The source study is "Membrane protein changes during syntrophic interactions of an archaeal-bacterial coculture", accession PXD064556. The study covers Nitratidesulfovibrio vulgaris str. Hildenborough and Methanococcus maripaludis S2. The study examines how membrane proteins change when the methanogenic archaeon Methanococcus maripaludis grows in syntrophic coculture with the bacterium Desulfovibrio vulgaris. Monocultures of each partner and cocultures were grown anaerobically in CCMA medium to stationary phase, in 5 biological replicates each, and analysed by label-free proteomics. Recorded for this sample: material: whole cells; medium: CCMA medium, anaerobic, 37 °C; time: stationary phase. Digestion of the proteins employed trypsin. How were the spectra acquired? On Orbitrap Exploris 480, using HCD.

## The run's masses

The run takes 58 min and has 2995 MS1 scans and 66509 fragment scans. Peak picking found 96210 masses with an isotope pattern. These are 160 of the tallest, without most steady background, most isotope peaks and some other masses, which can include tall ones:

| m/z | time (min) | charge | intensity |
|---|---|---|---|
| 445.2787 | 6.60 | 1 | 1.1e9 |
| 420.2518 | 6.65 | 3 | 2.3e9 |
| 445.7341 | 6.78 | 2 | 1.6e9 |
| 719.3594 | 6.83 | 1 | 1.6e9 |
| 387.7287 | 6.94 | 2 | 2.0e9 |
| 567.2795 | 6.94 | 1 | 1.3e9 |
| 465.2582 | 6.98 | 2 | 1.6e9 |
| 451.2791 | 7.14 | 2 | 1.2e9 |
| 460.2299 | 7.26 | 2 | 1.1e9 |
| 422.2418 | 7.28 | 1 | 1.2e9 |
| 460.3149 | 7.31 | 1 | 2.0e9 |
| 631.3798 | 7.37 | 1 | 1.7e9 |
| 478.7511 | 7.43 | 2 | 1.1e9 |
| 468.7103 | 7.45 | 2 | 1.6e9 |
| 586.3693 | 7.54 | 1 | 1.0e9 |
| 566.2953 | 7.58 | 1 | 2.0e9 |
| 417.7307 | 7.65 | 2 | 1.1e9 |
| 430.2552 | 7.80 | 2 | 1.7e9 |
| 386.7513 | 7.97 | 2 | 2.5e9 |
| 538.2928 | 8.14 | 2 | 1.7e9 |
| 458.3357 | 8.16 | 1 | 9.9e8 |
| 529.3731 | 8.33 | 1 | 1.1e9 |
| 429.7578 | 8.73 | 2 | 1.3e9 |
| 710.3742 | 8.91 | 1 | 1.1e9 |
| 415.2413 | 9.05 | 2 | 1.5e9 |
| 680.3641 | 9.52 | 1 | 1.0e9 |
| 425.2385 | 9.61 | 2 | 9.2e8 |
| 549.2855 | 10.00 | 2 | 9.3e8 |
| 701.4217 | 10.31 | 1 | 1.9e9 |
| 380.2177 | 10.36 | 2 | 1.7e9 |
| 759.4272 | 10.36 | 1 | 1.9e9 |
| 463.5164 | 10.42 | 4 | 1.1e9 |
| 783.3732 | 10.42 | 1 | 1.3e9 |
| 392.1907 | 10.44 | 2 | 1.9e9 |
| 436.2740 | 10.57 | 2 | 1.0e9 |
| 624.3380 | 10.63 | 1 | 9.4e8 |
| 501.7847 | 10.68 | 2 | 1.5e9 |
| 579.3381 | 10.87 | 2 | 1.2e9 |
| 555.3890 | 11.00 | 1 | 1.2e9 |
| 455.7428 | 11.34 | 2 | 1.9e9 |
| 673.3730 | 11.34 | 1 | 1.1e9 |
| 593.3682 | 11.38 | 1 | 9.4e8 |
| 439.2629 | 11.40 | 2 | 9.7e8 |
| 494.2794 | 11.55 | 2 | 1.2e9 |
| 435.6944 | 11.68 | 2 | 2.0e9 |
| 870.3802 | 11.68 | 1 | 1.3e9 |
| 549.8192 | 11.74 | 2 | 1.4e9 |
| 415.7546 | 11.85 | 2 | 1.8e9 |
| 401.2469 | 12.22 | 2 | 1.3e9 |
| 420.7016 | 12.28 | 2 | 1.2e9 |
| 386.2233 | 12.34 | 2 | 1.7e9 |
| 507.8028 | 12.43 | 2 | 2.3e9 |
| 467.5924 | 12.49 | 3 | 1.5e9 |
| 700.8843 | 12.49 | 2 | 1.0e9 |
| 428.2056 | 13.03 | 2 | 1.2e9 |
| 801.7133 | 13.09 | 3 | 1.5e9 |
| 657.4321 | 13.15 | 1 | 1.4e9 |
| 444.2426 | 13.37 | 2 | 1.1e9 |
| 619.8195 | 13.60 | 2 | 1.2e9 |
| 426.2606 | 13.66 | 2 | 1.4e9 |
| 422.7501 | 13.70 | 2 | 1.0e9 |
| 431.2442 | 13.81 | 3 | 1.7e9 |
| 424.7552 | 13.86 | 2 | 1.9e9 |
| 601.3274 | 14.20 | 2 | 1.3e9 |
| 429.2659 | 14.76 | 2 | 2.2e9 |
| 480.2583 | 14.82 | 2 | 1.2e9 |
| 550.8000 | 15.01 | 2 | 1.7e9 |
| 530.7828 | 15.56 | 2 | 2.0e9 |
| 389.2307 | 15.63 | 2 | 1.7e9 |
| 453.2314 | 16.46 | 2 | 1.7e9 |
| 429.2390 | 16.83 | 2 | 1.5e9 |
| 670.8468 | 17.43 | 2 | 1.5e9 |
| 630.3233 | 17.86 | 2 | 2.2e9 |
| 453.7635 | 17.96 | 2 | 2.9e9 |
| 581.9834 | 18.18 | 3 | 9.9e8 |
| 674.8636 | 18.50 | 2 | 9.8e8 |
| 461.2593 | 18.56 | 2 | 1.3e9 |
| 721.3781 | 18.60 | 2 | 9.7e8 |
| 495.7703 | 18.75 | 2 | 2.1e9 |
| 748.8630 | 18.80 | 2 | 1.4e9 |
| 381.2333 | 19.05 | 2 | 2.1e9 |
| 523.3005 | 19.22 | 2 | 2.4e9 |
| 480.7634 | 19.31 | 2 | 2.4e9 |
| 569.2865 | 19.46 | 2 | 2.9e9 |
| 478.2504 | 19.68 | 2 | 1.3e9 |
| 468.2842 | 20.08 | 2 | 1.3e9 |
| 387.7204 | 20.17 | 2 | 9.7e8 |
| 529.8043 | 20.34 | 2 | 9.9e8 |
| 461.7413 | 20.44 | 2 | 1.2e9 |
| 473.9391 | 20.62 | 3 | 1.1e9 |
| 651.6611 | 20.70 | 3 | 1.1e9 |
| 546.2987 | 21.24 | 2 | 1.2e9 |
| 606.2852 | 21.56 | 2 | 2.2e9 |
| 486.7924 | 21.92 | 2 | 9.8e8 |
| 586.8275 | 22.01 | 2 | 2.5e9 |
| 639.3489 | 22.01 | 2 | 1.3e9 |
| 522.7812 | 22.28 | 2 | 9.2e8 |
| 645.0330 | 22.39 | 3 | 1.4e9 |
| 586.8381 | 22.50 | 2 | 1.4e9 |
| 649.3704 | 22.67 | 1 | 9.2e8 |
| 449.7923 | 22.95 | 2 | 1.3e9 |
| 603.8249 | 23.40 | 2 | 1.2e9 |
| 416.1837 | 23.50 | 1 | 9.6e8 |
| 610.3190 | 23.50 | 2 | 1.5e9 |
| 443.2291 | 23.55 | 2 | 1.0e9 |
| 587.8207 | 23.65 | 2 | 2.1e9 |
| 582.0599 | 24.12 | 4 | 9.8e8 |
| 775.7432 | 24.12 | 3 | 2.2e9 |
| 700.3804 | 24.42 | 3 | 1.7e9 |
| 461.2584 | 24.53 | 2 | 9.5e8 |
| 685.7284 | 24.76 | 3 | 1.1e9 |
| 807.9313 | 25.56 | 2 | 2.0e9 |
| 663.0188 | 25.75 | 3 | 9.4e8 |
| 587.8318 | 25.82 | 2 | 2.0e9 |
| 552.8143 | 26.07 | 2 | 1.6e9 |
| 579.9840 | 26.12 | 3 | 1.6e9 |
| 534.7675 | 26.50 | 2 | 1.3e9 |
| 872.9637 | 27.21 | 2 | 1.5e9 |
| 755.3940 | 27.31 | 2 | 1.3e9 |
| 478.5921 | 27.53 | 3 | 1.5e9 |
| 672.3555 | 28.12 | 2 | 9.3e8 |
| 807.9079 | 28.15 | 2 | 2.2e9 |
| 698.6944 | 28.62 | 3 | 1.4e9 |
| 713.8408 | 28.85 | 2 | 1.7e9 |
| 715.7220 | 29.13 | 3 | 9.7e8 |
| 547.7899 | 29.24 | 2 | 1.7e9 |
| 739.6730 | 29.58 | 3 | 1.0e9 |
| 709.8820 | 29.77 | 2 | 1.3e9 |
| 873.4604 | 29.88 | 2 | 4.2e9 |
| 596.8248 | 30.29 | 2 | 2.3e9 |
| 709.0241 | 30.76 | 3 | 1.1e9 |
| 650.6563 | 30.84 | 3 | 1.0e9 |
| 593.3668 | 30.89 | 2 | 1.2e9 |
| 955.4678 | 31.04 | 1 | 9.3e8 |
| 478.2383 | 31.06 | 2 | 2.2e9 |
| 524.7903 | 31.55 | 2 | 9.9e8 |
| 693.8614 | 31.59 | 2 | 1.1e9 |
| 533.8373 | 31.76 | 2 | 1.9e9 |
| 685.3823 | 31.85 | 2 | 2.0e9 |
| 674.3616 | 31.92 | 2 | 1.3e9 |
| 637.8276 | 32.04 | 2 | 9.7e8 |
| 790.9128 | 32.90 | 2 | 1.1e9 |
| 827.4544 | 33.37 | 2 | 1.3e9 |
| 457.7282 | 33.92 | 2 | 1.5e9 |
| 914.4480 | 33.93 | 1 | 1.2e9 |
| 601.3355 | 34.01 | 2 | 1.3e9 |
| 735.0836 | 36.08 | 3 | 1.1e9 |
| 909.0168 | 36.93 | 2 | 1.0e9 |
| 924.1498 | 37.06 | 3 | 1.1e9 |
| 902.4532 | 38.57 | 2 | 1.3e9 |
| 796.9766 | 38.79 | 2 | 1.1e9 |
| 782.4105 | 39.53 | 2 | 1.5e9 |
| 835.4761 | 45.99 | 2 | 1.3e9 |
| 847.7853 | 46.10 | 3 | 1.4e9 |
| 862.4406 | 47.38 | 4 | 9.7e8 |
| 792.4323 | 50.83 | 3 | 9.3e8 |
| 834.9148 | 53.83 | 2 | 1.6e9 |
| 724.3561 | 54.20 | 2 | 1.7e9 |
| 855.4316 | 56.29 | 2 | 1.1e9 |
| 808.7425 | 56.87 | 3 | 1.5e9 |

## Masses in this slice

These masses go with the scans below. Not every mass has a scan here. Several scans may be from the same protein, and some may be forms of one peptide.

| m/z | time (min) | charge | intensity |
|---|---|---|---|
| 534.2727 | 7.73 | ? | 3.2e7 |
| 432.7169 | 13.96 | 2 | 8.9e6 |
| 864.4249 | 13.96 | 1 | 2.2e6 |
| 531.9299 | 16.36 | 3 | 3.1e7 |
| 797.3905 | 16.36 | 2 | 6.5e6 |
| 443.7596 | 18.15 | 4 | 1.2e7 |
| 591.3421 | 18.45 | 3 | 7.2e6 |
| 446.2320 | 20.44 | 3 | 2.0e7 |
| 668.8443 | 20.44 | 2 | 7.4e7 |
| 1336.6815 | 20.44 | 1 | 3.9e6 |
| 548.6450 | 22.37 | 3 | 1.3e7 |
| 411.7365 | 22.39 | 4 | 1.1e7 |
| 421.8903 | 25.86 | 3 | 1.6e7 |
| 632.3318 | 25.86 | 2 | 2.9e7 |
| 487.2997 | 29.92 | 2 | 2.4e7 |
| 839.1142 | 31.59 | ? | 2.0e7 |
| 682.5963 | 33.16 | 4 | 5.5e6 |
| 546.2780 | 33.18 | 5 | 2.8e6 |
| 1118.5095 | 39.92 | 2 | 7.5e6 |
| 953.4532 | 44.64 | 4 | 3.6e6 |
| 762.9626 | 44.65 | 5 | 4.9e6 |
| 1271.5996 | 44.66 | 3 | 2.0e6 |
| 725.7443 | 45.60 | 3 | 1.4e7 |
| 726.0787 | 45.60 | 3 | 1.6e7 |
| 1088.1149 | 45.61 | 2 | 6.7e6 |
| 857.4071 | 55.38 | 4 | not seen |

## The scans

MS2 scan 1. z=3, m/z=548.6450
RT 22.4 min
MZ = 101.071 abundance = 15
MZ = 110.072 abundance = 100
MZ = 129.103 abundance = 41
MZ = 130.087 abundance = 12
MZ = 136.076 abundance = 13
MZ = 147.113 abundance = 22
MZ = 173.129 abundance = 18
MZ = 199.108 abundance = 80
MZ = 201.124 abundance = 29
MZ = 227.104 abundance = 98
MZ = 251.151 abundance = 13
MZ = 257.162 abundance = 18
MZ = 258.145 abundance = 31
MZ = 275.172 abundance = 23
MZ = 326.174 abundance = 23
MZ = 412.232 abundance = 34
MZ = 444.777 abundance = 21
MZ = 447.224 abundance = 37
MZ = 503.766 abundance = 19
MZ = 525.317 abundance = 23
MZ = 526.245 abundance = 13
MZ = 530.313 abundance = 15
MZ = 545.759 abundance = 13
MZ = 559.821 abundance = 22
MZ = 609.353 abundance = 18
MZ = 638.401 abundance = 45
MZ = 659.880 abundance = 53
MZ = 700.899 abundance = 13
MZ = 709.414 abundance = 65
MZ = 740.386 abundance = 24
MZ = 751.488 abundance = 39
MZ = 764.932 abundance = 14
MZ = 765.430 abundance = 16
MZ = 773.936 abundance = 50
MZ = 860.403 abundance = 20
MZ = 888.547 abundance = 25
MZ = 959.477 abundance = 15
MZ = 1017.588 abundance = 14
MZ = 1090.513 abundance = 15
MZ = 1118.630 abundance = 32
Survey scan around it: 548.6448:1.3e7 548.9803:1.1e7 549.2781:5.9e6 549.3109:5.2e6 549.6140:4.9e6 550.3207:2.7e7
Leading candidate: PEVTVTEHLLLHQK (near certain)
From: Fructose-1,6-bisphosphatase class 1 (fbp, Q72AZ9, Nitratidesulfovibrio vulgaris)
Explained peaks:
imm. H 110.072
b2 227.104
a2 199.108
y12^2 709.414
y11^2 659.880
y13^2 773.936
y5 638.401
y1-H2O 129.103
y6 751.488
b8^2 447.224
y3 412.232
y9 1118.630
y2-NH3 258.145
int. VT 201.124
y7 888.547
y4 525.317
b3 326.174
y2 275.172
y1 147.113
y9^2 559.821
y7^2 444.777
b9^2 503.766
y10^2 609.353
int. VT-CO 173.129
y2-H2O 257.162
y13-NH3^2 765.430
imm. Q 101.071
y8 1017.588
y13-H2O^2 764.932
int. HL 251.151
y12-NH3^2 700.899
y1-NH3 130.087

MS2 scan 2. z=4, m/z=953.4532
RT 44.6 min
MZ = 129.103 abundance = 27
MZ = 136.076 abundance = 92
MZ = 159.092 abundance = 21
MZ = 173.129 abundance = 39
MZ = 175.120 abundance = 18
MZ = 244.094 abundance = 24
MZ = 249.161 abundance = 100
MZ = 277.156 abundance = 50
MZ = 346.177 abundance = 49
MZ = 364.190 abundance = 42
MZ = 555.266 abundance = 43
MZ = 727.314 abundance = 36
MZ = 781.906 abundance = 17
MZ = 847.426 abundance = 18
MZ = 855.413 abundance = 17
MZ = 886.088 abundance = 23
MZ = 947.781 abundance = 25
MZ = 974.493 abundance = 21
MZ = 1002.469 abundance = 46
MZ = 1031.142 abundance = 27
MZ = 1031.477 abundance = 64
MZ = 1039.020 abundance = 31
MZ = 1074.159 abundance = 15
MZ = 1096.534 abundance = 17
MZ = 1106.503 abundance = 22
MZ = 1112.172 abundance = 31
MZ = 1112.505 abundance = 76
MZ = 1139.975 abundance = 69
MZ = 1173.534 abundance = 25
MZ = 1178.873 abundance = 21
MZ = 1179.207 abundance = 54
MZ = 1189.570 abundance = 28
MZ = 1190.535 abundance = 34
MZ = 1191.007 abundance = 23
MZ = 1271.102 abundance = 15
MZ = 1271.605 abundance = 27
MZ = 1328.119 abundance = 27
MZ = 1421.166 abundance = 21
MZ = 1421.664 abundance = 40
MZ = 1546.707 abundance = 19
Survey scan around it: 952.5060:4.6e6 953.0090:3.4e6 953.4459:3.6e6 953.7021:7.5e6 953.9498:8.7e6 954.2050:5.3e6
Leading candidate: IYSINESYWNYWDEPTREIVSYFKGDHNER (near certain)
From: Fructose-1,6-bisphosphatase class 1 (fbp, Q72AZ9, Nitratidesulfovibrio vulgaris)
Explained peaks:
a2 249.161
imm. Y 136.076
y26^3 M+1 1112.505
y24^3 M+1 1031.477
y28^3 M+1 1179.207
b2 277.156
b3-H2O 346.177
y4 555.266
b3 364.190
y22^2 M+1 1421.664
y6 727.314
y26^3 1112.172
y17^2 1039.020
y19^2 1189.570
y20^2 M+1 1271.605
y21^2 1328.119
y24^3 1031.142
y22^3 947.781
int. NE 244.094
y16^2 974.493
y28^3 1178.873
y22^2 1421.166
imm. W 159.092
y1 175.120
y18^2 1096.534
y7 855.413
y25^3 1074.159
y20^2 1271.102

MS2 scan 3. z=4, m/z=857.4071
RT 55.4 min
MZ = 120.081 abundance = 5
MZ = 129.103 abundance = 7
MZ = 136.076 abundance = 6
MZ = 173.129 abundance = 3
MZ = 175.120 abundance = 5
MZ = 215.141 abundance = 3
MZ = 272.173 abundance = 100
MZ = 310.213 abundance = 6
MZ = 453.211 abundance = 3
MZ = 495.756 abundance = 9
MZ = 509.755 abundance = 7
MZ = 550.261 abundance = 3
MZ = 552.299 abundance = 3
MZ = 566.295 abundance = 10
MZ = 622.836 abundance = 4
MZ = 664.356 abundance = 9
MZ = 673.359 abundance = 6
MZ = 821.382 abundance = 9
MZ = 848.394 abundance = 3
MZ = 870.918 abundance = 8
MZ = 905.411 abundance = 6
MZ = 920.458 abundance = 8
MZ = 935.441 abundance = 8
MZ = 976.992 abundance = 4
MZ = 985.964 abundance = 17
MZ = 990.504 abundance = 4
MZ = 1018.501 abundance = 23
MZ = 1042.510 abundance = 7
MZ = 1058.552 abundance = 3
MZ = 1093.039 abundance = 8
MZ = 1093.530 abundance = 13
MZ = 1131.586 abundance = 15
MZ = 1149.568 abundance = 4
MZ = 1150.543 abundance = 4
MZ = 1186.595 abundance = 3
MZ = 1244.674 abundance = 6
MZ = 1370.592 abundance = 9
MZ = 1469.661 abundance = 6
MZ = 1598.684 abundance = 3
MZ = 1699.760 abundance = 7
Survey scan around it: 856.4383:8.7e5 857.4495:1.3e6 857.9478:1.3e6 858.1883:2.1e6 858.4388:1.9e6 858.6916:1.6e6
Leading candidate: unassigned
Part of the spectrum fits: FQDRTAEGILLTLTEVGYATLEDRADYDPR/4 at m/z 857.94, with y1 175.120, y2 272.173, y4 550.261, b7 848.394, b8 905.411, b9 1018.501, b10 1131.586

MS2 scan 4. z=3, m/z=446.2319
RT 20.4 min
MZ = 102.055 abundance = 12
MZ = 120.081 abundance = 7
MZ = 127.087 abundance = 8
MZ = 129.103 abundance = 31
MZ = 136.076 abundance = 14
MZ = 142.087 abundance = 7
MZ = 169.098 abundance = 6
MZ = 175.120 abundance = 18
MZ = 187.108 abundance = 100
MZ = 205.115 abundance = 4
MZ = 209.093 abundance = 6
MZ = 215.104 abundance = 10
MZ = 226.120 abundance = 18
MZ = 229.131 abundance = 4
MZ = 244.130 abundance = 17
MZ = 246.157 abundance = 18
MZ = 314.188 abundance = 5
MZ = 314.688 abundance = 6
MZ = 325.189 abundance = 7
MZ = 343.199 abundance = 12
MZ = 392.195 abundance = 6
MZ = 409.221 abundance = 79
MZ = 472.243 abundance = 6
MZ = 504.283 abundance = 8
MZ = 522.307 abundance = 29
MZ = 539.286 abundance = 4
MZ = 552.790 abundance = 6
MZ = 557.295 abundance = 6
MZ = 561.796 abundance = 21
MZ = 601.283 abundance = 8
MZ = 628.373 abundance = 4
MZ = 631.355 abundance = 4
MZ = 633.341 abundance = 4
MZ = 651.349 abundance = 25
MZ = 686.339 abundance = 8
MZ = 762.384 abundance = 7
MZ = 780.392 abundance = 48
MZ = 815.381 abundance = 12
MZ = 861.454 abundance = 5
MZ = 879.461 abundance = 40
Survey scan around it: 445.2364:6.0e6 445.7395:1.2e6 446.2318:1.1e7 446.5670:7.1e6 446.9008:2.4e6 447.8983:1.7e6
Leading candidate: DVDKVEEIYAR (near certain)
From: Fructose-1,6-bisphosphatase class 1 (fbp, Q72AZ9, Nitratidesulfovibrio vulgaris)
Explained peaks:
a2 187.108
y3 409.221
y6 780.392
y7 879.461
y4 522.307
y5 651.349
y9^2 561.796
y1 175.120
y2 246.157
int. DK 244.130
imm. Y 136.076
int. VDK 343.199
b7 815.381
imm. E 102.055
b2 215.104
b6 686.339
y8^2 504.283
y6-H2O 762.384
int. DKVE 472.243
y9-H2O^2 552.790
b5 557.295
y3-NH3 392.195
y7-H2O 861.454
b5-H2O 539.286
y3^2 205.115
y2-NH3 229.131
y5-H2O 633.341

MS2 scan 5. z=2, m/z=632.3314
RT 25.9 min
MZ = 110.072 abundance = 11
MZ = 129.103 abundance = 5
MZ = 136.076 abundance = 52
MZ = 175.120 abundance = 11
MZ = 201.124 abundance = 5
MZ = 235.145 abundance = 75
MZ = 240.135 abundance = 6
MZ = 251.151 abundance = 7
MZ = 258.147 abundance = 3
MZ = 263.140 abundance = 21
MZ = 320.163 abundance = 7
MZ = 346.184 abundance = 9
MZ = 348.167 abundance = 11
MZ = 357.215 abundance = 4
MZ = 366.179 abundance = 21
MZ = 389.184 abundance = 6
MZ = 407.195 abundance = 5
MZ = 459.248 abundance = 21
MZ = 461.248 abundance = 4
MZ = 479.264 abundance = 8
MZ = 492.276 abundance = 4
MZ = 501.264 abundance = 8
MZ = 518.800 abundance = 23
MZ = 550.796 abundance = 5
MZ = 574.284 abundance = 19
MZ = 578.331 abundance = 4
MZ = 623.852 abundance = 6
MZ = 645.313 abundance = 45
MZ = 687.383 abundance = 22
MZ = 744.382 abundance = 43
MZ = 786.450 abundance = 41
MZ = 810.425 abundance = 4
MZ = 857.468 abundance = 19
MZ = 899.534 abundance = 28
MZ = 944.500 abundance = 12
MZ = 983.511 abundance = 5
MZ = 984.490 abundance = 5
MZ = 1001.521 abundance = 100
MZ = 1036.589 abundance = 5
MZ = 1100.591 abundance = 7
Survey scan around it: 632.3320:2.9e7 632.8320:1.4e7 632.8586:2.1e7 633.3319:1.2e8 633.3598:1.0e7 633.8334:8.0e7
Leading candidate: YVGSLVADFHR (near certain)
From: Fructose-1,6-bisphosphatase class 1 (fbp, Q72AZ9, Nitratidesulfovibrio vulgaris)
Explained peaks:
y9 1001.521
a2 235.145
imm. Y 136.076
y5 645.313
y6 744.382
y3 459.248
b2 263.140
y7 857.468
y8 944.500
y1 175.120
imm. H 110.072
y9^2 501.264
b3 320.163
y10 1100.591
int. GSL-H2O 240.135
b4-H2O 389.184
y9-H2O 983.511
b4 407.195
y10^2 550.796
y9-NH3 984.490
int. SL 201.124
int. VGSL 357.215
int. GSL 258.147
Further peaks fit a co-eluting peptide: EVHLVILDNGR/2 at m/z 632.86, with y3 346.184, b3 366.179, b4 479.264, b5 578.331, y6 687.383, y7 786.450, y8 899.534, y9 1036.589

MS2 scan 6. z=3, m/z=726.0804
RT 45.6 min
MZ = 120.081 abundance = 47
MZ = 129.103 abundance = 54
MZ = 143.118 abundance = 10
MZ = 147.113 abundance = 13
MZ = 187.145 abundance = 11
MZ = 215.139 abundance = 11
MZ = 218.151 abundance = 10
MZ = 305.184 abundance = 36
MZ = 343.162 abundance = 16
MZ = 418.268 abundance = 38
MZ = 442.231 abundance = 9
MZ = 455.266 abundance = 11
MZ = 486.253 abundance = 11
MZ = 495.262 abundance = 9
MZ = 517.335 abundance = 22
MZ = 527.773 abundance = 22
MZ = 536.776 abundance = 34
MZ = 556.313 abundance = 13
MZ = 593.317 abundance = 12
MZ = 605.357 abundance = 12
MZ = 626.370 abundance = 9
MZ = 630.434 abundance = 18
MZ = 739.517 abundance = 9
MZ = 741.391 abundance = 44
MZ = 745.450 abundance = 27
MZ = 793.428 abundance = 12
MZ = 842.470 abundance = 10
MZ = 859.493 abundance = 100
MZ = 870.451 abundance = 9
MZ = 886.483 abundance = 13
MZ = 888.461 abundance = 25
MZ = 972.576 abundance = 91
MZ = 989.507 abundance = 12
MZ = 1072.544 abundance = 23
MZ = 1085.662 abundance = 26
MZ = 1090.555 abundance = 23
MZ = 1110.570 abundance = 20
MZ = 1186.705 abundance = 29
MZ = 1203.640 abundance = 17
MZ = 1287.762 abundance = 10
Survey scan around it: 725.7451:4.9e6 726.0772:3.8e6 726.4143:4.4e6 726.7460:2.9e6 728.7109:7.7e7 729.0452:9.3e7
Leading candidate: KSPAATGQFTTLLNDLVLSAK via the M+1 peak (near certain)
From: Fructose-1,6-bisphosphatase class 1 (fbp, Q72AZ9, Nitratidesulfovibrio vulgaris)
Explained peaks:
y8 859.493
y9 972.576
y1-H2O 129.103
imm. F 120.081
b8 741.391
y4 418.268
y3 305.184
b11-H2O^2 536.776
y11 1186.705
y7 745.450
y10 1085.662
b9 888.461
b11-H2O 1072.544
b11 1090.555
y5 517.335
b12 1203.640
int. LND 343.162
b6 556.313
y1 147.113
b12-H2O^2 593.317
b10 989.507
b5 455.266
int. TL-CO 187.145
int. TL 215.139
b10-H2O^2 486.253
y12 1287.762
y8-NH3 842.470
y2 218.151
b9-H2O 870.451
int. NDLV 442.231
b10^2 495.262

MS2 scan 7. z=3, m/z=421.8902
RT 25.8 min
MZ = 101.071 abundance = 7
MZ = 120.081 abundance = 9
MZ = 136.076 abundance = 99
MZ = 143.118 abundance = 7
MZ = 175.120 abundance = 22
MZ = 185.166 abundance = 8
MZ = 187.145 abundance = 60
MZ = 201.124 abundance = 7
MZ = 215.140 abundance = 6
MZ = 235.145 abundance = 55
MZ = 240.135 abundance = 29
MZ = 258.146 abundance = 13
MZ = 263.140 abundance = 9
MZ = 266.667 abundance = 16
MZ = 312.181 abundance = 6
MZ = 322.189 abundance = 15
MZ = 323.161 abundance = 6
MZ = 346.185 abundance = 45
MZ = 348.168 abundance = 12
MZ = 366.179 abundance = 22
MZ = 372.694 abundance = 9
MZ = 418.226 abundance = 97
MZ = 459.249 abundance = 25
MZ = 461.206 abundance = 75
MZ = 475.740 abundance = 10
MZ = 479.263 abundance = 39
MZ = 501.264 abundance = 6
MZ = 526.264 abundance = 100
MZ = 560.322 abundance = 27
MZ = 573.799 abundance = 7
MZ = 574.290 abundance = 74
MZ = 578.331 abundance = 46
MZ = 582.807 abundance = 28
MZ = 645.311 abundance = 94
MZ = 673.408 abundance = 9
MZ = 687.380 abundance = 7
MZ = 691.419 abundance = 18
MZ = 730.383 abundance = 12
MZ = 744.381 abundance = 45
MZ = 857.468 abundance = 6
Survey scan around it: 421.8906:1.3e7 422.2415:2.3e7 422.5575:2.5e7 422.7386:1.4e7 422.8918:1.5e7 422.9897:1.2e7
Same neutral mass as scan 5, in a different charge state and at about the same time. The peaks in common include that scan's b2, y1, y3, y5, y6, y7 and y9^2.
Leading candidate: YVGSLVADFHR (near certain)
From: Fructose-1,6-bisphosphatase class 1 (fbp, Q72AZ9, Nitratidesulfovibrio vulgaris)
Explained peaks:
imm. Y 136.076
y5 645.311
a2 235.145
y6 744.381
int. GSL-H2O 240.135
y3 459.249
y1 175.120
int. GSL 258.146
imm. F 120.081
y6^2 372.694
b2 263.140
y7 857.468
y2 312.181
y5^2 323.161
y9^2 501.264
Further peaks fit a co-eluting peptide: EVHLVILDNGR/3 at m/z 422.24, with y3 346.185, b3 366.179, b4 479.263, b5 578.331, y6 687.380, b6 691.419

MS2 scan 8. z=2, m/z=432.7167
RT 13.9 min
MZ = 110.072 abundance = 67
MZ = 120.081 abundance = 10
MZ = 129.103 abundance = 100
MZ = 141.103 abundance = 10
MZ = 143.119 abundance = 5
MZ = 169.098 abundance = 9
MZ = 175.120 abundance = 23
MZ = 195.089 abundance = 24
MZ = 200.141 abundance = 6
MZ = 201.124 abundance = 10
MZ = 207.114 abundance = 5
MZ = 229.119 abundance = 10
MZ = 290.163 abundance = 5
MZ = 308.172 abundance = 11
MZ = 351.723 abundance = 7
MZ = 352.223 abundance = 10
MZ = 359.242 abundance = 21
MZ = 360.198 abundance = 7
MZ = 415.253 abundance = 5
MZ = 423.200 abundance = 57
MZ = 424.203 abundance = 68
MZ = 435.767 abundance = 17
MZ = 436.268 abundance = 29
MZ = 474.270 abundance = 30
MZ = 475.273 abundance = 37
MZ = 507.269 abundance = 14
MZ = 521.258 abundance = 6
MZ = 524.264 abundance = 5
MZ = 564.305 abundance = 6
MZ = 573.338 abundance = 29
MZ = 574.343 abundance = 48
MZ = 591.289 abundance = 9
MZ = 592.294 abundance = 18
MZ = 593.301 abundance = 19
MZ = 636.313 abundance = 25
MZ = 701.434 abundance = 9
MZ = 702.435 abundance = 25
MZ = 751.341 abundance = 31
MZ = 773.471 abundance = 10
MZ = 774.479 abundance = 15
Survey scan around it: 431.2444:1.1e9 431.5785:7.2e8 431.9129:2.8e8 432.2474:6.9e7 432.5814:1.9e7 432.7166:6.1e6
Leading candidate: LDEFANR (near certain)
From: Fructose-1,6-bisphosphatase class 1 (fbp, Q72AZ9, Nitratidesulfovibrio vulgaris)
Explained peaks:
p-NH3^2 424.203
y6 751.341
y5 636.313
y1 175.120
y4 507.269
imm. F 120.081
b2 229.119
a2 201.124
y3 360.198
Further peaks fit a co-eluting peptide: HGIDPAKVDAIR/3 at m/z 431.24, with b2 195.089, b3 308.172, y3 359.242, b4 423.200, y4 474.270, y5 573.338, b6 591.289, y6 701.434

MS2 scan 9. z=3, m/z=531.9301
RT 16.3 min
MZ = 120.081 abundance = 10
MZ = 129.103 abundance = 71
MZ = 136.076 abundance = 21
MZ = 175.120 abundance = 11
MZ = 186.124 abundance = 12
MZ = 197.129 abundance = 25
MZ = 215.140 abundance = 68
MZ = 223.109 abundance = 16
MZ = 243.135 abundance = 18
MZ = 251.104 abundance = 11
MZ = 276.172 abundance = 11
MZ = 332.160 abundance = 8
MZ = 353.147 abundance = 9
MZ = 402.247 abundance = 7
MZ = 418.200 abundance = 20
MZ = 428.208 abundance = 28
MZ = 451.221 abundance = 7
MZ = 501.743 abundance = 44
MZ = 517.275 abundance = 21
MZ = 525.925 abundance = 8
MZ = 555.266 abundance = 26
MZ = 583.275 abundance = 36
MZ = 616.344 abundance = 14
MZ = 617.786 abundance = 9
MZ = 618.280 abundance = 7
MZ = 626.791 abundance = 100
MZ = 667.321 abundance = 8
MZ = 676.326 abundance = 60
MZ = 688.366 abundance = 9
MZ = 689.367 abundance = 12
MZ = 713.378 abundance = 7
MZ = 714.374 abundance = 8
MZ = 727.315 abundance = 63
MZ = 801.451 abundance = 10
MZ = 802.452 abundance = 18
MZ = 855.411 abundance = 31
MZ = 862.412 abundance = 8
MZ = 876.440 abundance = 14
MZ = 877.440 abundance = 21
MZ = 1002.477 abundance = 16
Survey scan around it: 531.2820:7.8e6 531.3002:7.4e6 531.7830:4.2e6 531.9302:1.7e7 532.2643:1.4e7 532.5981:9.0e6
Relative to scan 2, the neutral mass is about 2217.02 Da lighter. Recurring here: that scan's y1, y4, y6 and y7.
Leading candidate: EIVSYFKGDHNER (near certain)
From: Fructose-1,6-bisphosphatase class 1 (fbp, Q72AZ9, Nitratidesulfovibrio vulgaris)
Explained peaks:
y10^2 626.791
a2 215.140
y6 727.315
y11^2 676.326
y8^2 501.743
y9^2 583.275
y7 855.411
y7^2 428.208
y4 555.266
imm. Y 136.076
y10^3 418.200
b2 243.135
int. SY-CO 223.109
y8 1002.477
int. KG 186.124
int. FK 276.172
y1 175.120
int. SY 251.104
imm. F 120.081
y10-H2O^2 617.786
y11-H2O^2 667.321
p-H2O^3 525.925
y11^3 451.221
y10-NH3^2 618.280

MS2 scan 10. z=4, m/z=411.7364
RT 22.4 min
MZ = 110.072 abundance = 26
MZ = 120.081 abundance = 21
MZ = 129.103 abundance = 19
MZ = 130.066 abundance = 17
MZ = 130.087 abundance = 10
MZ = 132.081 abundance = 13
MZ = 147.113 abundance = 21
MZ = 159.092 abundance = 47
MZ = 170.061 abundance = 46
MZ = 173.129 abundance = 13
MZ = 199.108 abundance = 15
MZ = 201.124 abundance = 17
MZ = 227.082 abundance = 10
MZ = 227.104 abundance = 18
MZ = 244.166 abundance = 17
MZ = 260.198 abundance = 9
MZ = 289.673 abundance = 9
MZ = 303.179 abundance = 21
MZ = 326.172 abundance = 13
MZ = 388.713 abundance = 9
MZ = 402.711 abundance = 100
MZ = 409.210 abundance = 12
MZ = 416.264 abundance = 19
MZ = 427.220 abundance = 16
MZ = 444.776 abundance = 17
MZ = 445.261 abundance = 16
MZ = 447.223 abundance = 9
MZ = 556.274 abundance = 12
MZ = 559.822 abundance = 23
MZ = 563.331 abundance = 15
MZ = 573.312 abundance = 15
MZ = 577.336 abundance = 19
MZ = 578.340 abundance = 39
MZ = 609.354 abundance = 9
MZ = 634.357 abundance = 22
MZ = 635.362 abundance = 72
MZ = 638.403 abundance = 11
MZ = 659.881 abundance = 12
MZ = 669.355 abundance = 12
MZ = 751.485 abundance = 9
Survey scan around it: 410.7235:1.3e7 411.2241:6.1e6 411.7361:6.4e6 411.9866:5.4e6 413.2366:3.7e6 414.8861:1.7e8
Same neutral mass as scan 1, in a different charge state and at about the same time. Shared peaks include scan 1's b8^2, y1, y5, y6, y7^2, y9^2, y10^2 and y11^2.
Leading candidate: PEVTVTEHLLLHQK (near certain)
From: Fructose-1,6-bisphosphatase class 1 (fbp, Q72AZ9, Nitratidesulfovibrio vulgaris)
Explained peaks:
imm. H 110.072
y9^2 559.822
y1 147.113
y1-H2O 129.103
b2 227.104
y7^2 444.776
b4 427.220
a2 199.108
b3 326.172
b4-H2O 409.210
y11^2 659.881
y5 638.403
y1-NH3 130.087
b8^2 447.223
y6 751.485
y10^2 609.354

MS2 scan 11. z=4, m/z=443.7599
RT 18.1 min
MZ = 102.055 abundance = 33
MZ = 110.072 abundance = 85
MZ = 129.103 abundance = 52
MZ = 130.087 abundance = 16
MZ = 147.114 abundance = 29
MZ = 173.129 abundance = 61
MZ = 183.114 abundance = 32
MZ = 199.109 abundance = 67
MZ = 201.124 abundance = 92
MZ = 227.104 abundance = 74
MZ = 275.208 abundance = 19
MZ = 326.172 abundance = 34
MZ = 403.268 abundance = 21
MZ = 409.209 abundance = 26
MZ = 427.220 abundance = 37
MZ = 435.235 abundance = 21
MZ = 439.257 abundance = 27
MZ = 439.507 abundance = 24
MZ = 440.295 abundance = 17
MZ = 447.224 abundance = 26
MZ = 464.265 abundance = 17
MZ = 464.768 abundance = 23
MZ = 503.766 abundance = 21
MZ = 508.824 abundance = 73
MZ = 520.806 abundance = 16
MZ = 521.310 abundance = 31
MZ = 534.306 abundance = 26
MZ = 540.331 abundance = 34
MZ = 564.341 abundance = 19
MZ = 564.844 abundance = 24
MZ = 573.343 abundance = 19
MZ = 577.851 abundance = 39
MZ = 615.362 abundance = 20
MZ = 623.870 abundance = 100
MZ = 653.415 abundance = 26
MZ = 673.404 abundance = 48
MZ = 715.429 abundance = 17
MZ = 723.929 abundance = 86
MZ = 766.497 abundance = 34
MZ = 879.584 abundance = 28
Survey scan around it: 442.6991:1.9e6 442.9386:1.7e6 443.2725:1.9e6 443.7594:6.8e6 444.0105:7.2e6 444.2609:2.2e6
Relative to scan 10, the neutral mass is about 128.09 Da heavier. Shared peaks include that scan's b2, b3, b4, b8^2 and y1. Moved by the same mass, divided by the ion's charge: scan 10's y5 to 766.497 (y6 here), y6 to 879.584 (y7 here), y7^2 to 508.824 (y8^2 here), y9^2 to 623.870 (y10^2 here), y10^2 to 673.404 (y11^2 here).
Leading candidate: PEVTVTEHLLLHQKK (near certain)
From: Fructose-1,6-bisphosphatase class 1 (fbp, Q72AZ9, Nitratidesulfovibrio vulgaris)
Explained peaks:
y10^2 623.870
int. VT 201.124
y12^2 723.929
imm. H 110.072
b2 227.104
y8^2 508.824
a2 199.109
int. VT-CO 173.129
y1-H2O 129.103
y11^2 673.404
b4 427.220
y4 540.331
b3 326.172
y6 766.497
imm. E 102.055
int. VT-H2O 183.114
y1 147.114
y7 879.584
p-H2O^4 439.257
b4-H2O 409.209
b8^2 447.224
y5 653.415
y9-H2O^2 M+1 564.844
p-NH3^4 439.507
y3 403.268
b9^2 503.766
y10-NH3^2 615.362
y9-H2O^2 564.341
y9^2 573.343
y2 275.208
y7^2 440.295
y1-NH3 130.087

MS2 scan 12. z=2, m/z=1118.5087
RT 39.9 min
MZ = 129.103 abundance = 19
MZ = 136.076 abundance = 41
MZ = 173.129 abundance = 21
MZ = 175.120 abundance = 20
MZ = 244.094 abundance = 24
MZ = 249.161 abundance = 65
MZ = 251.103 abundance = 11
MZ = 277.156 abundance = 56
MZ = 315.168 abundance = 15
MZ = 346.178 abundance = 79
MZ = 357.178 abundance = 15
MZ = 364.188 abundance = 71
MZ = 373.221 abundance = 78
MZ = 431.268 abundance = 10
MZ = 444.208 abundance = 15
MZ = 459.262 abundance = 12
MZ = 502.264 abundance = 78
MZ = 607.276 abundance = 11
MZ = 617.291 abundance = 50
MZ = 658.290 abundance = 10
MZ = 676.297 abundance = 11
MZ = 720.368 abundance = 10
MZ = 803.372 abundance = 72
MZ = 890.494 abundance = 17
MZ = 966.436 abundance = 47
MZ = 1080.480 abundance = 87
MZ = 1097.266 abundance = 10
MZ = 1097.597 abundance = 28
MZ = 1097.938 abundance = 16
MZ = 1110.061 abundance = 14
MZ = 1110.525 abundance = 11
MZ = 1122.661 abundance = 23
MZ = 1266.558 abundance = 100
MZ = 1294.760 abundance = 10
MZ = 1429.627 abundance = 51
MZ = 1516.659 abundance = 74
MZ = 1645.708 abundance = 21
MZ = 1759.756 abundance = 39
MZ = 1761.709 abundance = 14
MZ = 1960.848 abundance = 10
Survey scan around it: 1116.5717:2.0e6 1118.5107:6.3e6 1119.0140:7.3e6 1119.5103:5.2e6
Compared with scan 2, the neutral mass is about 1574.78 Da lighter. The peaks in common include that scan's b2, b3 and y1.
Leading candidate: IYSINESYWNYWDEPTR (near certain)
From: Fructose-1,6-bisphosphatase class 1 (fbp, Q72AZ9, Nitratidesulfovibrio vulgaris)
Explained peaks:
y9 1266.558
y8 1080.480
b3-H2O 346.178
y3 373.221
y4 502.264
y11 1516.659
y6 803.372
b3 364.188
a2 249.161
b2 277.156
y10 1429.627
y5 617.291
y7 966.436
imm. Y 136.076
y13 1759.756
int. NE 244.094
y12 1645.708
y1 175.120
int. SINE 444.208
int. INE 357.178
int. SIN 315.168
b4-H2O 459.262
int. YS 251.103
b15 1960.848

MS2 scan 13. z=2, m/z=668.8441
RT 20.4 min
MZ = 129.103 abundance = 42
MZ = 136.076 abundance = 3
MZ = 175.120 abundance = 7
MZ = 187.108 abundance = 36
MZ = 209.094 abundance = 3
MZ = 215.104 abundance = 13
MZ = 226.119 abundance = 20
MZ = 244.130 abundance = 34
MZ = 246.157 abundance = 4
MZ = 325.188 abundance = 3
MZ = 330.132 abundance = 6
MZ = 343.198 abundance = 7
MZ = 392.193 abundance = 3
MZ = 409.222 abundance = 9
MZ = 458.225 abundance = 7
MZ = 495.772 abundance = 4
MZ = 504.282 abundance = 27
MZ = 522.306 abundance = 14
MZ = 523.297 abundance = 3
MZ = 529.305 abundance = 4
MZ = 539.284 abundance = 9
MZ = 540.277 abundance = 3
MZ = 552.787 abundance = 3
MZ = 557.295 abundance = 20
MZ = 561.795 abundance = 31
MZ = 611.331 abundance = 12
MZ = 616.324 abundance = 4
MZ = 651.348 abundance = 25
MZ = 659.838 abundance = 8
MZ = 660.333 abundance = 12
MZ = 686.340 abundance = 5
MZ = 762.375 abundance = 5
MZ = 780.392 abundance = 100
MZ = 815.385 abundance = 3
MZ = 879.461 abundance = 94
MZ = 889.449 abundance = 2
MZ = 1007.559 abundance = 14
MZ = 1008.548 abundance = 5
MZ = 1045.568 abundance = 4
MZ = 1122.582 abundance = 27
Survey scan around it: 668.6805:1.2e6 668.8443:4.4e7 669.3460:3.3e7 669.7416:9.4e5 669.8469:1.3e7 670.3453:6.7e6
The same neutral mass as scan 4, in a different charge state and at about the same time. The peaks in common include that scan's y2, y3, y4, y5, y6, y7, y8^2 and y9^2.
Leading candidate: DVDKVEEIYAR (near certain)
From: Fructose-1,6-bisphosphatase class 1 (fbp, Q72AZ9, Nitratidesulfovibrio vulgaris)
Explained peaks:
y6 780.392
y7 879.461
a2 187.108
int. DK 244.130
y9^2 561.795
y9 1122.582
y8^2 504.282
y5 651.348
b5 557.295
y8 1007.559
y4 522.306
b2 215.104
p-NH3^2 660.333
y10^2 611.331
y3 409.222
b5-H2O 539.284
p-H2O^2 659.838
b4 458.225
y1 175.120
int. VDK 343.198
b3 330.132
b6 686.340
y6-H2O 762.375
y2 246.157
y8-NH3^2 495.772
y3-NH3 392.193
y9-H2O^2 552.787
imm. Y 136.076
b7 815.385

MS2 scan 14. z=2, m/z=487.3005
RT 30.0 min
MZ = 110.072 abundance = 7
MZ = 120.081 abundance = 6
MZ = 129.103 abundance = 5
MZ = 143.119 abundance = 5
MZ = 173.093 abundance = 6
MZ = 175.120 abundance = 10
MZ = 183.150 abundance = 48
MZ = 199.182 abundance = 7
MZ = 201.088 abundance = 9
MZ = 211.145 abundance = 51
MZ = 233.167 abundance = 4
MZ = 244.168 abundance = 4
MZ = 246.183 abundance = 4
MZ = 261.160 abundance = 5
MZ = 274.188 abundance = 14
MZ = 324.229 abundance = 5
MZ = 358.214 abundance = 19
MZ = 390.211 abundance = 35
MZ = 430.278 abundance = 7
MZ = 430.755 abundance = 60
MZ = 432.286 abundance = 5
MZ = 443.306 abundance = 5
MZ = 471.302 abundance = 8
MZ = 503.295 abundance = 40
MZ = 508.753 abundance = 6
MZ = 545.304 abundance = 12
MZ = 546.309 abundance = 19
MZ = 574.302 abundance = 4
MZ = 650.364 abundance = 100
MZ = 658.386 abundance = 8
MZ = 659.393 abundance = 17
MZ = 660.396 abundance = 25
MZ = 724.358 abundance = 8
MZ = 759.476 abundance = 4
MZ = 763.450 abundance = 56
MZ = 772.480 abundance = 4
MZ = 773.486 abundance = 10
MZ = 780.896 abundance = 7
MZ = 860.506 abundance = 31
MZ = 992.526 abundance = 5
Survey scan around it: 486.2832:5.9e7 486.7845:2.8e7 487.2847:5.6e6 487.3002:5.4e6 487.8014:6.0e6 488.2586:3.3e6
Leading candidate: IPLFIGSAR (near certain)
From: Fructose-1,6-bisphosphatase class 1 (fbp, Q72AZ9, Nitratidesulfovibrio vulgaris)
Explained peaks:
y6 650.364
y8^2 430.755
y7 763.450
b2 211.145
a2 183.150
y5 503.295
y4 390.211
y8 860.506
int. PLF 358.214
y1 175.120
b4 471.302
imm. F 120.081
b3 324.229
a4 443.306
int. LF 261.160
int. LF-CO 233.167

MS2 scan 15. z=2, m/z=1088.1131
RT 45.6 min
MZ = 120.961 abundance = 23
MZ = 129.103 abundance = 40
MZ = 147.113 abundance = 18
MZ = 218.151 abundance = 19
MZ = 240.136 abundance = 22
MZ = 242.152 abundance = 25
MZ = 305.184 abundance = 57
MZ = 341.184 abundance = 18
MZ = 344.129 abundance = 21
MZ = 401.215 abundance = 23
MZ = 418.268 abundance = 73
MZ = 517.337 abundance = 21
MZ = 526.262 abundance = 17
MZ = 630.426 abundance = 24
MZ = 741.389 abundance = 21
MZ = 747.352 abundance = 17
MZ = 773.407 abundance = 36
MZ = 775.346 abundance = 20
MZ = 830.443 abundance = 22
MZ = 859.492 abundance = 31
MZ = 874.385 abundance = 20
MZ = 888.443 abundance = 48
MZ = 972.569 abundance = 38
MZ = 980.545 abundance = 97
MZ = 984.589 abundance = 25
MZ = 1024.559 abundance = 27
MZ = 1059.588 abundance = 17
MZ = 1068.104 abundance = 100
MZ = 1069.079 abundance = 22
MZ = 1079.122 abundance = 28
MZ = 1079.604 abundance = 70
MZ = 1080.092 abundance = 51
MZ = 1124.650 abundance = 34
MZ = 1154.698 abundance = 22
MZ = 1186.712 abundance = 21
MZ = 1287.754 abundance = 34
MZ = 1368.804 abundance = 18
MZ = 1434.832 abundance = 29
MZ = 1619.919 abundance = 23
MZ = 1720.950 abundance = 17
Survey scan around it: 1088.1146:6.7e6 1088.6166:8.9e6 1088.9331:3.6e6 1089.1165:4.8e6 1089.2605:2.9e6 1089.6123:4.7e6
Leading candidate: KSPAATGQFTTLLNDLVLSAK (near certain)
From: Fructose-1,6-bisphosphatase class 1 (fbp, Q72AZ9, Nitratidesulfovibrio vulgaris)
Explained peaks:
y19^2 980.545
y4 418.268
p-NH3^2 1079.604
y3 305.184
y1-H2O 129.103
y9 972.569
b15^2 773.407
y12 1287.754
y8 859.492
y13 1434.832
y6 630.426
y15 1619.919
int. PAA 240.136
b8 741.389
y11 1186.712
y5 517.337
y2 218.151
int. PAAT 341.184
y1 147.113
y16 1720.950
int. PAATGQ 526.262

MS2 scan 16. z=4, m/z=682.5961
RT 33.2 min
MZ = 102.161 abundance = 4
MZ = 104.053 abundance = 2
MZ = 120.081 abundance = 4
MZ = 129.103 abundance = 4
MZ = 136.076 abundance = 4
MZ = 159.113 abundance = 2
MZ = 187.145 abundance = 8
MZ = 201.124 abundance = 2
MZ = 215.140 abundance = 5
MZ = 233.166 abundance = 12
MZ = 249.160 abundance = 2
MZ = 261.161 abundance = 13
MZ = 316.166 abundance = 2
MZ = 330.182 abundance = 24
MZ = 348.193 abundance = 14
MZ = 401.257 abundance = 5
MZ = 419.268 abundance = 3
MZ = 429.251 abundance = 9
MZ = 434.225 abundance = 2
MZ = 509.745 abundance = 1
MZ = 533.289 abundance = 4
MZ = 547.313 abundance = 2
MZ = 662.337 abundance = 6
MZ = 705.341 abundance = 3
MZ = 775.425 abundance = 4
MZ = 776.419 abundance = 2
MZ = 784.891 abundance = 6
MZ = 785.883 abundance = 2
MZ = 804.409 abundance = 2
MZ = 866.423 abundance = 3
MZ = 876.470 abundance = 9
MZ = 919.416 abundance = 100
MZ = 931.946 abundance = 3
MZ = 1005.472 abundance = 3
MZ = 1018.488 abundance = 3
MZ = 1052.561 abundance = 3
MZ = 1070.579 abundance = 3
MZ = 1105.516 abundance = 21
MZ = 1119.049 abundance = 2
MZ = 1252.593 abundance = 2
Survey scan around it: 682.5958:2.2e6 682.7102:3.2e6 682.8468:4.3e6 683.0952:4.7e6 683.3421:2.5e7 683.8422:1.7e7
Leading candidate: TLLYGGIFMYPMDYRHPDKPQGK (very likely)
From: Fructose-1,6-bisphosphatase class 1 (fbp, Q72AZ9, Nitratidesulfovibrio vulgaris)
Explained peaks:
y4 429.251
a2 187.145
y13^2 784.891
y11-NH3^2 662.337
b2 215.140
imm. F 120.081
y1-H2O 129.103
imm. Y 136.076
y14^2 866.423
y16^2 1005.472
y15^2 931.946
y19^2 1119.049
imm. M 104.053

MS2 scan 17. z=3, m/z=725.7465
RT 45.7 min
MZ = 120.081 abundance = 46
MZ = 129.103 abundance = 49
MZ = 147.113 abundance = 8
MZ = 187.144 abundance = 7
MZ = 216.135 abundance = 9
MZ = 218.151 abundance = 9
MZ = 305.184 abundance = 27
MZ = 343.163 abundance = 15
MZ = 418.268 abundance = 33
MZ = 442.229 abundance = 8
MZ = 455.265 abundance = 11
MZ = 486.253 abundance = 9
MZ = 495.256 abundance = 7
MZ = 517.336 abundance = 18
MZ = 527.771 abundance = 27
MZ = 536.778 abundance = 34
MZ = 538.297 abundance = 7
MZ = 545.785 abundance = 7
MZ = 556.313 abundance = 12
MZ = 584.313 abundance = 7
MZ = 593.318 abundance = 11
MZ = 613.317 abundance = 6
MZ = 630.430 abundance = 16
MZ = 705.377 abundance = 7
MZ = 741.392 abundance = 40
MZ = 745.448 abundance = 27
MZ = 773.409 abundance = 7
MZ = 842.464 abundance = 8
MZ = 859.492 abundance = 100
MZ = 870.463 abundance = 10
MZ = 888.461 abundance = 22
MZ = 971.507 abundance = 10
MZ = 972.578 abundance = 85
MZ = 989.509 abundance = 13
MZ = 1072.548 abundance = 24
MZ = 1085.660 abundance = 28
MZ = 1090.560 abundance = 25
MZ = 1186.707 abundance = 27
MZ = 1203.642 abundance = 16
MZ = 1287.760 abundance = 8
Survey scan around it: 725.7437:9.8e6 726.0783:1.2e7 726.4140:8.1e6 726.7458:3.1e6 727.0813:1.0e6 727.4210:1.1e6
Same neutral mass as scan 15, in a different charge state and at about the same time. Shared peaks include scan 15's y2, y3, y4, y5, y8, y9, y11 and y12.
Leading candidate: KSPAATGQFTTLLNDLVLSAK (near certain)
From: Fructose-1,6-bisphosphatase class 1 (fbp, Q72AZ9, Nitratidesulfovibrio vulgaris)
Explained peaks:
y8 859.492
y9 972.578
y1-H2O 129.103
imm. F 120.081
b8 741.392
b11-H2O^2 536.778
y4 418.268
y10 1085.660
y11 1186.707
y3 305.184
y7 745.448
b11 1090.560
b11-H2O 1072.548
b9 888.461
y5 517.336
b12 1203.642
int. LND 343.163
b10 989.509
b6 556.313
b12-H2O^2 593.318
b5 455.265
b10-H2O 971.507
b2 216.135
y2 218.151
b10-H2O^2 486.253
y12 1287.760
y1 147.113
y8-NH3 842.464
int. NDLV 442.229
b10^2 495.256
b15^2 773.409
b6-H2O 538.297
b11^2 545.785

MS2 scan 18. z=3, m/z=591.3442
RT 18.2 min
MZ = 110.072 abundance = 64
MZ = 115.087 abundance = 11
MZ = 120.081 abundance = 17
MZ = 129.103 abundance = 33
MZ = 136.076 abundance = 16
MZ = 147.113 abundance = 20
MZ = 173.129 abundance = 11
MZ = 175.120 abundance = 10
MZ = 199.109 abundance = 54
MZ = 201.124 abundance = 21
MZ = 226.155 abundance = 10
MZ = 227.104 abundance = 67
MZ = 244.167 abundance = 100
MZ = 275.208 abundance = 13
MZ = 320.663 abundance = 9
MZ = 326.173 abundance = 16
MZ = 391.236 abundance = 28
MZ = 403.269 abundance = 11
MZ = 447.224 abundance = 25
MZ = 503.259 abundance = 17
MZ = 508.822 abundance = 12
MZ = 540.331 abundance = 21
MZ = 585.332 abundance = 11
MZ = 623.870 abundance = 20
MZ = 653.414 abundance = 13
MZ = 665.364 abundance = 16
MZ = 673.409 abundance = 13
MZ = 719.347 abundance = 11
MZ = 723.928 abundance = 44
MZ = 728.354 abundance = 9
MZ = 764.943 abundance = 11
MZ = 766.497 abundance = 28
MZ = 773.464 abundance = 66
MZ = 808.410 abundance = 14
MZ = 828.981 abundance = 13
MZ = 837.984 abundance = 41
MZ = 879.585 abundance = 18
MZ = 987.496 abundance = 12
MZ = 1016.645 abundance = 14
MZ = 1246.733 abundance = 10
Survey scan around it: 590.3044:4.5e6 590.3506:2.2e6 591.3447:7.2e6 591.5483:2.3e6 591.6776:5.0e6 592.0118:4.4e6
The same neutral mass as scan 11, at another charge and at about the same time. The peaks in common include that scan's y4, y5, y6, y7, y8^2, y10^2, y11^2 and y12^2.
Leading candidate: PEVTVTEHLLLHQKK (near certain)
From: Fructose-1,6-bisphosphatase class 1 (fbp, Q72AZ9, Nitratidesulfovibrio vulgaris)
Explained peaks:
b2 227.104
y13^2 773.464
imm. H 110.072
a2 199.109
y12^2 723.928
y14^2 837.984
y1-H2O 129.103
y6 766.497
b8^2 447.224
y4 540.331
int. VT 201.124
y1 147.113
y10^2 623.870
y7 879.585
b3 326.173
y8 1016.645
y5 653.414
y11^2 673.409
y2 275.208
y14-H2O^2 828.981
y8^2 508.822
y13-NH3^2 764.943
int. VT-CO 173.129
y3 403.269
y10 1246.733

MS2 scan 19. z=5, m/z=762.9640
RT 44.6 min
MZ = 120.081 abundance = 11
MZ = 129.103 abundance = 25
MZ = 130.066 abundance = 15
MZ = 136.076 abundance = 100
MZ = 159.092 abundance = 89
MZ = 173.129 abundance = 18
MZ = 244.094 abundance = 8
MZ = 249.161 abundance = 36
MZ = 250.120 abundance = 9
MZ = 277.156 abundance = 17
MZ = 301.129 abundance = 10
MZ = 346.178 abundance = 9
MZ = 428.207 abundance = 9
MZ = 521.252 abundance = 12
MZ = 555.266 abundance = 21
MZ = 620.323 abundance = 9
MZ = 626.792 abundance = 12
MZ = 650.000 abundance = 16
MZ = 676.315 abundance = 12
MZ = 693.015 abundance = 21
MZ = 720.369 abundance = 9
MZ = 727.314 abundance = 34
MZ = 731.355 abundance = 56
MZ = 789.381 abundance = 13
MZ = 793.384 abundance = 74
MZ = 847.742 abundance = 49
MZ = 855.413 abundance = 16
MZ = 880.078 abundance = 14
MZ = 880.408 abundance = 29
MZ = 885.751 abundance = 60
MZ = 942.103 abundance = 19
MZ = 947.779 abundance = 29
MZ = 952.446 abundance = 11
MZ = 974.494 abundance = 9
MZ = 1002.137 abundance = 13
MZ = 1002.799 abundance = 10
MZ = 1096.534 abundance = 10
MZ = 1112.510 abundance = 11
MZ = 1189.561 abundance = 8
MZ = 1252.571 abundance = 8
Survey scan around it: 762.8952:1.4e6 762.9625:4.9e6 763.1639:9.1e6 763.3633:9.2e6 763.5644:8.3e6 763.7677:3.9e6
Same neutral mass as scan 2, in a different charge state and at about the same time. Shared peaks include scan 2's b2, y4, y6, y7, y16^2, y18^2, y19^2 and y22^3.
Leading candidate: IYSINESYWNYWDEPTREIVSYFKGDHNER (near certain)
From: Fructose-1,6-bisphosphatase class 1 (fbp, Q72AZ9, Nitratidesulfovibrio vulgaris)
Explained peaks:
imm. Y 136.076
imm. W 159.092
y19^3 793.384
y21^3 885.751
y18^3 731.355
y20^3 847.742
a2 249.161
y6 727.314
y22^3 947.779
y17^3 693.015
y4 555.266
b2 277.156
y16^3 650.000
y7 855.413
b7-H2O 789.381
y23^3 1002.137
y11^2 676.315
y10^2 626.792
imm. F 120.081
b8-H2O 952.446
int. WN 301.129
y18^2 1096.534
b6 720.369
y7^2 428.207
b3-H2O 346.178
y16^2 974.494
y19^2 1189.561
int. NE 244.094
y10 1252.571

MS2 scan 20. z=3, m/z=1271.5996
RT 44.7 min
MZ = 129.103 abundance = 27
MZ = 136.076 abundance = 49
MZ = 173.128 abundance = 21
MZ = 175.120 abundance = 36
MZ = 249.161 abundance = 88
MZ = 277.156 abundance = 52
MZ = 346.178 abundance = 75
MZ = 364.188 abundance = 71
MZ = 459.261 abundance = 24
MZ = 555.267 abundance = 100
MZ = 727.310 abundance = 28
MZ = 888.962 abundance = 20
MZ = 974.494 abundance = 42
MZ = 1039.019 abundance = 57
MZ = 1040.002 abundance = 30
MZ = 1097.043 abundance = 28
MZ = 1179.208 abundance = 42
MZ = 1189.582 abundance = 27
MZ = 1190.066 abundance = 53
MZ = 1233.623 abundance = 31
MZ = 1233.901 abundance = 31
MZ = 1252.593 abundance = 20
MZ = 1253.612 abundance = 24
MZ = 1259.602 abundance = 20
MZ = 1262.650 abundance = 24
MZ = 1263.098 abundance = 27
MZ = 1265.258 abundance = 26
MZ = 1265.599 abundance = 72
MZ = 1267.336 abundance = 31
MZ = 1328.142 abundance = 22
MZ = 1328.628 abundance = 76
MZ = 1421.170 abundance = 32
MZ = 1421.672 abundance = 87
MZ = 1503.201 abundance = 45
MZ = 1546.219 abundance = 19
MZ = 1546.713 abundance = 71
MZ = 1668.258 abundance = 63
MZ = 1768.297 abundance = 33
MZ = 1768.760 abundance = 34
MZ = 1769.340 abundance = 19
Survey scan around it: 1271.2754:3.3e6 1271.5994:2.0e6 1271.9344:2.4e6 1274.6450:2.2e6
Leading candidate: IYSINESYWN(deam)YWDEPTREIVSYFKGDHNER via the M+1 peak (likely); or IYSINESYWNYWDEPTREIVSYFKGDHNER via the M+2 peak (long shot); or IYSIN(deam)ESYWNYWDEPTREIVSYFKGDHNER via the M+1 peak (long shot)
Either deamidation, or the instrument picked a heavier isotope.
From: Fructose-1,6-bisphosphatase class 1 (fbp, Q72AZ9, Nitratidesulfovibrio vulgaris)
Explained peaks (best match):
y4 555.267
a2 249.161
y22^2 1421.672
y21^2 1328.628
b3-H2O 346.178
p-NH3^3 1265.599
y24^2 1546.713
b3 364.188
y26^2 1668.258
y17^2 1039.019
b2 277.156
imm. Y 136.076
y23^2 1503.201
y16^2 974.494
y28^3 1179.208
y1 175.120
y28^2 1768.297
y6 727.310
y19^2 1189.582
p-H2O^3 1265.258
b4-H2O 459.261
y10 1252.593

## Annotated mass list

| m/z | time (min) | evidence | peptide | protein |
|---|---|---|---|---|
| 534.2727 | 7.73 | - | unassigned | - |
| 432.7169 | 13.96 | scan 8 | LDEFANR | fbp |
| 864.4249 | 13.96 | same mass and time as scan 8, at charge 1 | LDEFANR | fbp |
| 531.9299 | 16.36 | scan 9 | EIVSYFKGDHNER | fbp |
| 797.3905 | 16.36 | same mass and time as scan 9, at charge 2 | EIVSYFKGDHNER | fbp |
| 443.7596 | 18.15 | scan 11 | PEVTVTEHLLLHQKK | fbp |
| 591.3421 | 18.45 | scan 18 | PEVTVTEHLLLHQKK | fbp |
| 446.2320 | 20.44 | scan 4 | DVDKVEEIYAR | fbp |
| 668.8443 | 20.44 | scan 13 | DVDKVEEIYAR | fbp |
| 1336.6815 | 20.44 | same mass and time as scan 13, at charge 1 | DVDKVEEIYAR | fbp |
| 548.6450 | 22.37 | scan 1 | PEVTVTEHLLLHQK | fbp |
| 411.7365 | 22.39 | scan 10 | PEVTVTEHLLLHQK | fbp |
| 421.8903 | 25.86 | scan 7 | YVGSLVADFHR | fbp |
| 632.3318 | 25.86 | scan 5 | YVGSLVADFHR | fbp |
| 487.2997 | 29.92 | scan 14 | IPLFIGSAR | fbp |
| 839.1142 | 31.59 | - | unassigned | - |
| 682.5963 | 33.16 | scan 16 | TLLYGGIFMYPMDYRHPDKPQGK | fbp |
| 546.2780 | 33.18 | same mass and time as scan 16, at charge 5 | TLLYGGIFMYPMDYRHPDKPQGK | fbp |
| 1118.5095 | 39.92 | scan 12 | IYSINESYWNYWDEPTR | fbp |
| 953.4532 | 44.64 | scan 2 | IYSINESYWNYWDEPTREIVSYFKGDHNER | fbp |
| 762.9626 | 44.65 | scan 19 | IYSINESYWNYWDEPTREIVSYFKGDHNER | fbp |
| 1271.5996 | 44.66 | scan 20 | IYSINESYWN(deam)YWDEPTREIVSYFKGDHNER via the M+1 peak (uncertain) | fbp |
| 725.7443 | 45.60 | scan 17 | KSPAATGQFTTLLNDLVLSAK | fbp |
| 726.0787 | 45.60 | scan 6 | KSPAATGQFTTLLNDLVLSAK via the M+1 peak | fbp |
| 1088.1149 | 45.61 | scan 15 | KSPAATGQFTTLLNDLVLSAK | fbp |
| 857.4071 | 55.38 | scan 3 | unassigned | - |

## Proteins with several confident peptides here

- Scans 1, 2, 4, 5, 6, 7, 8, 9, 10, 11, 12, 13, 14, 15, 16, 17, 18, 19 and 20: 11 peptides of Fructose-1,6-bisphosphatase class 1 (fbp, Q72AZ9, Nitratidesulfovibrio vulgaris). These scans cover residues 2-36, 67-73, 205-234, 242-275 and 315-334 of its 337 residues.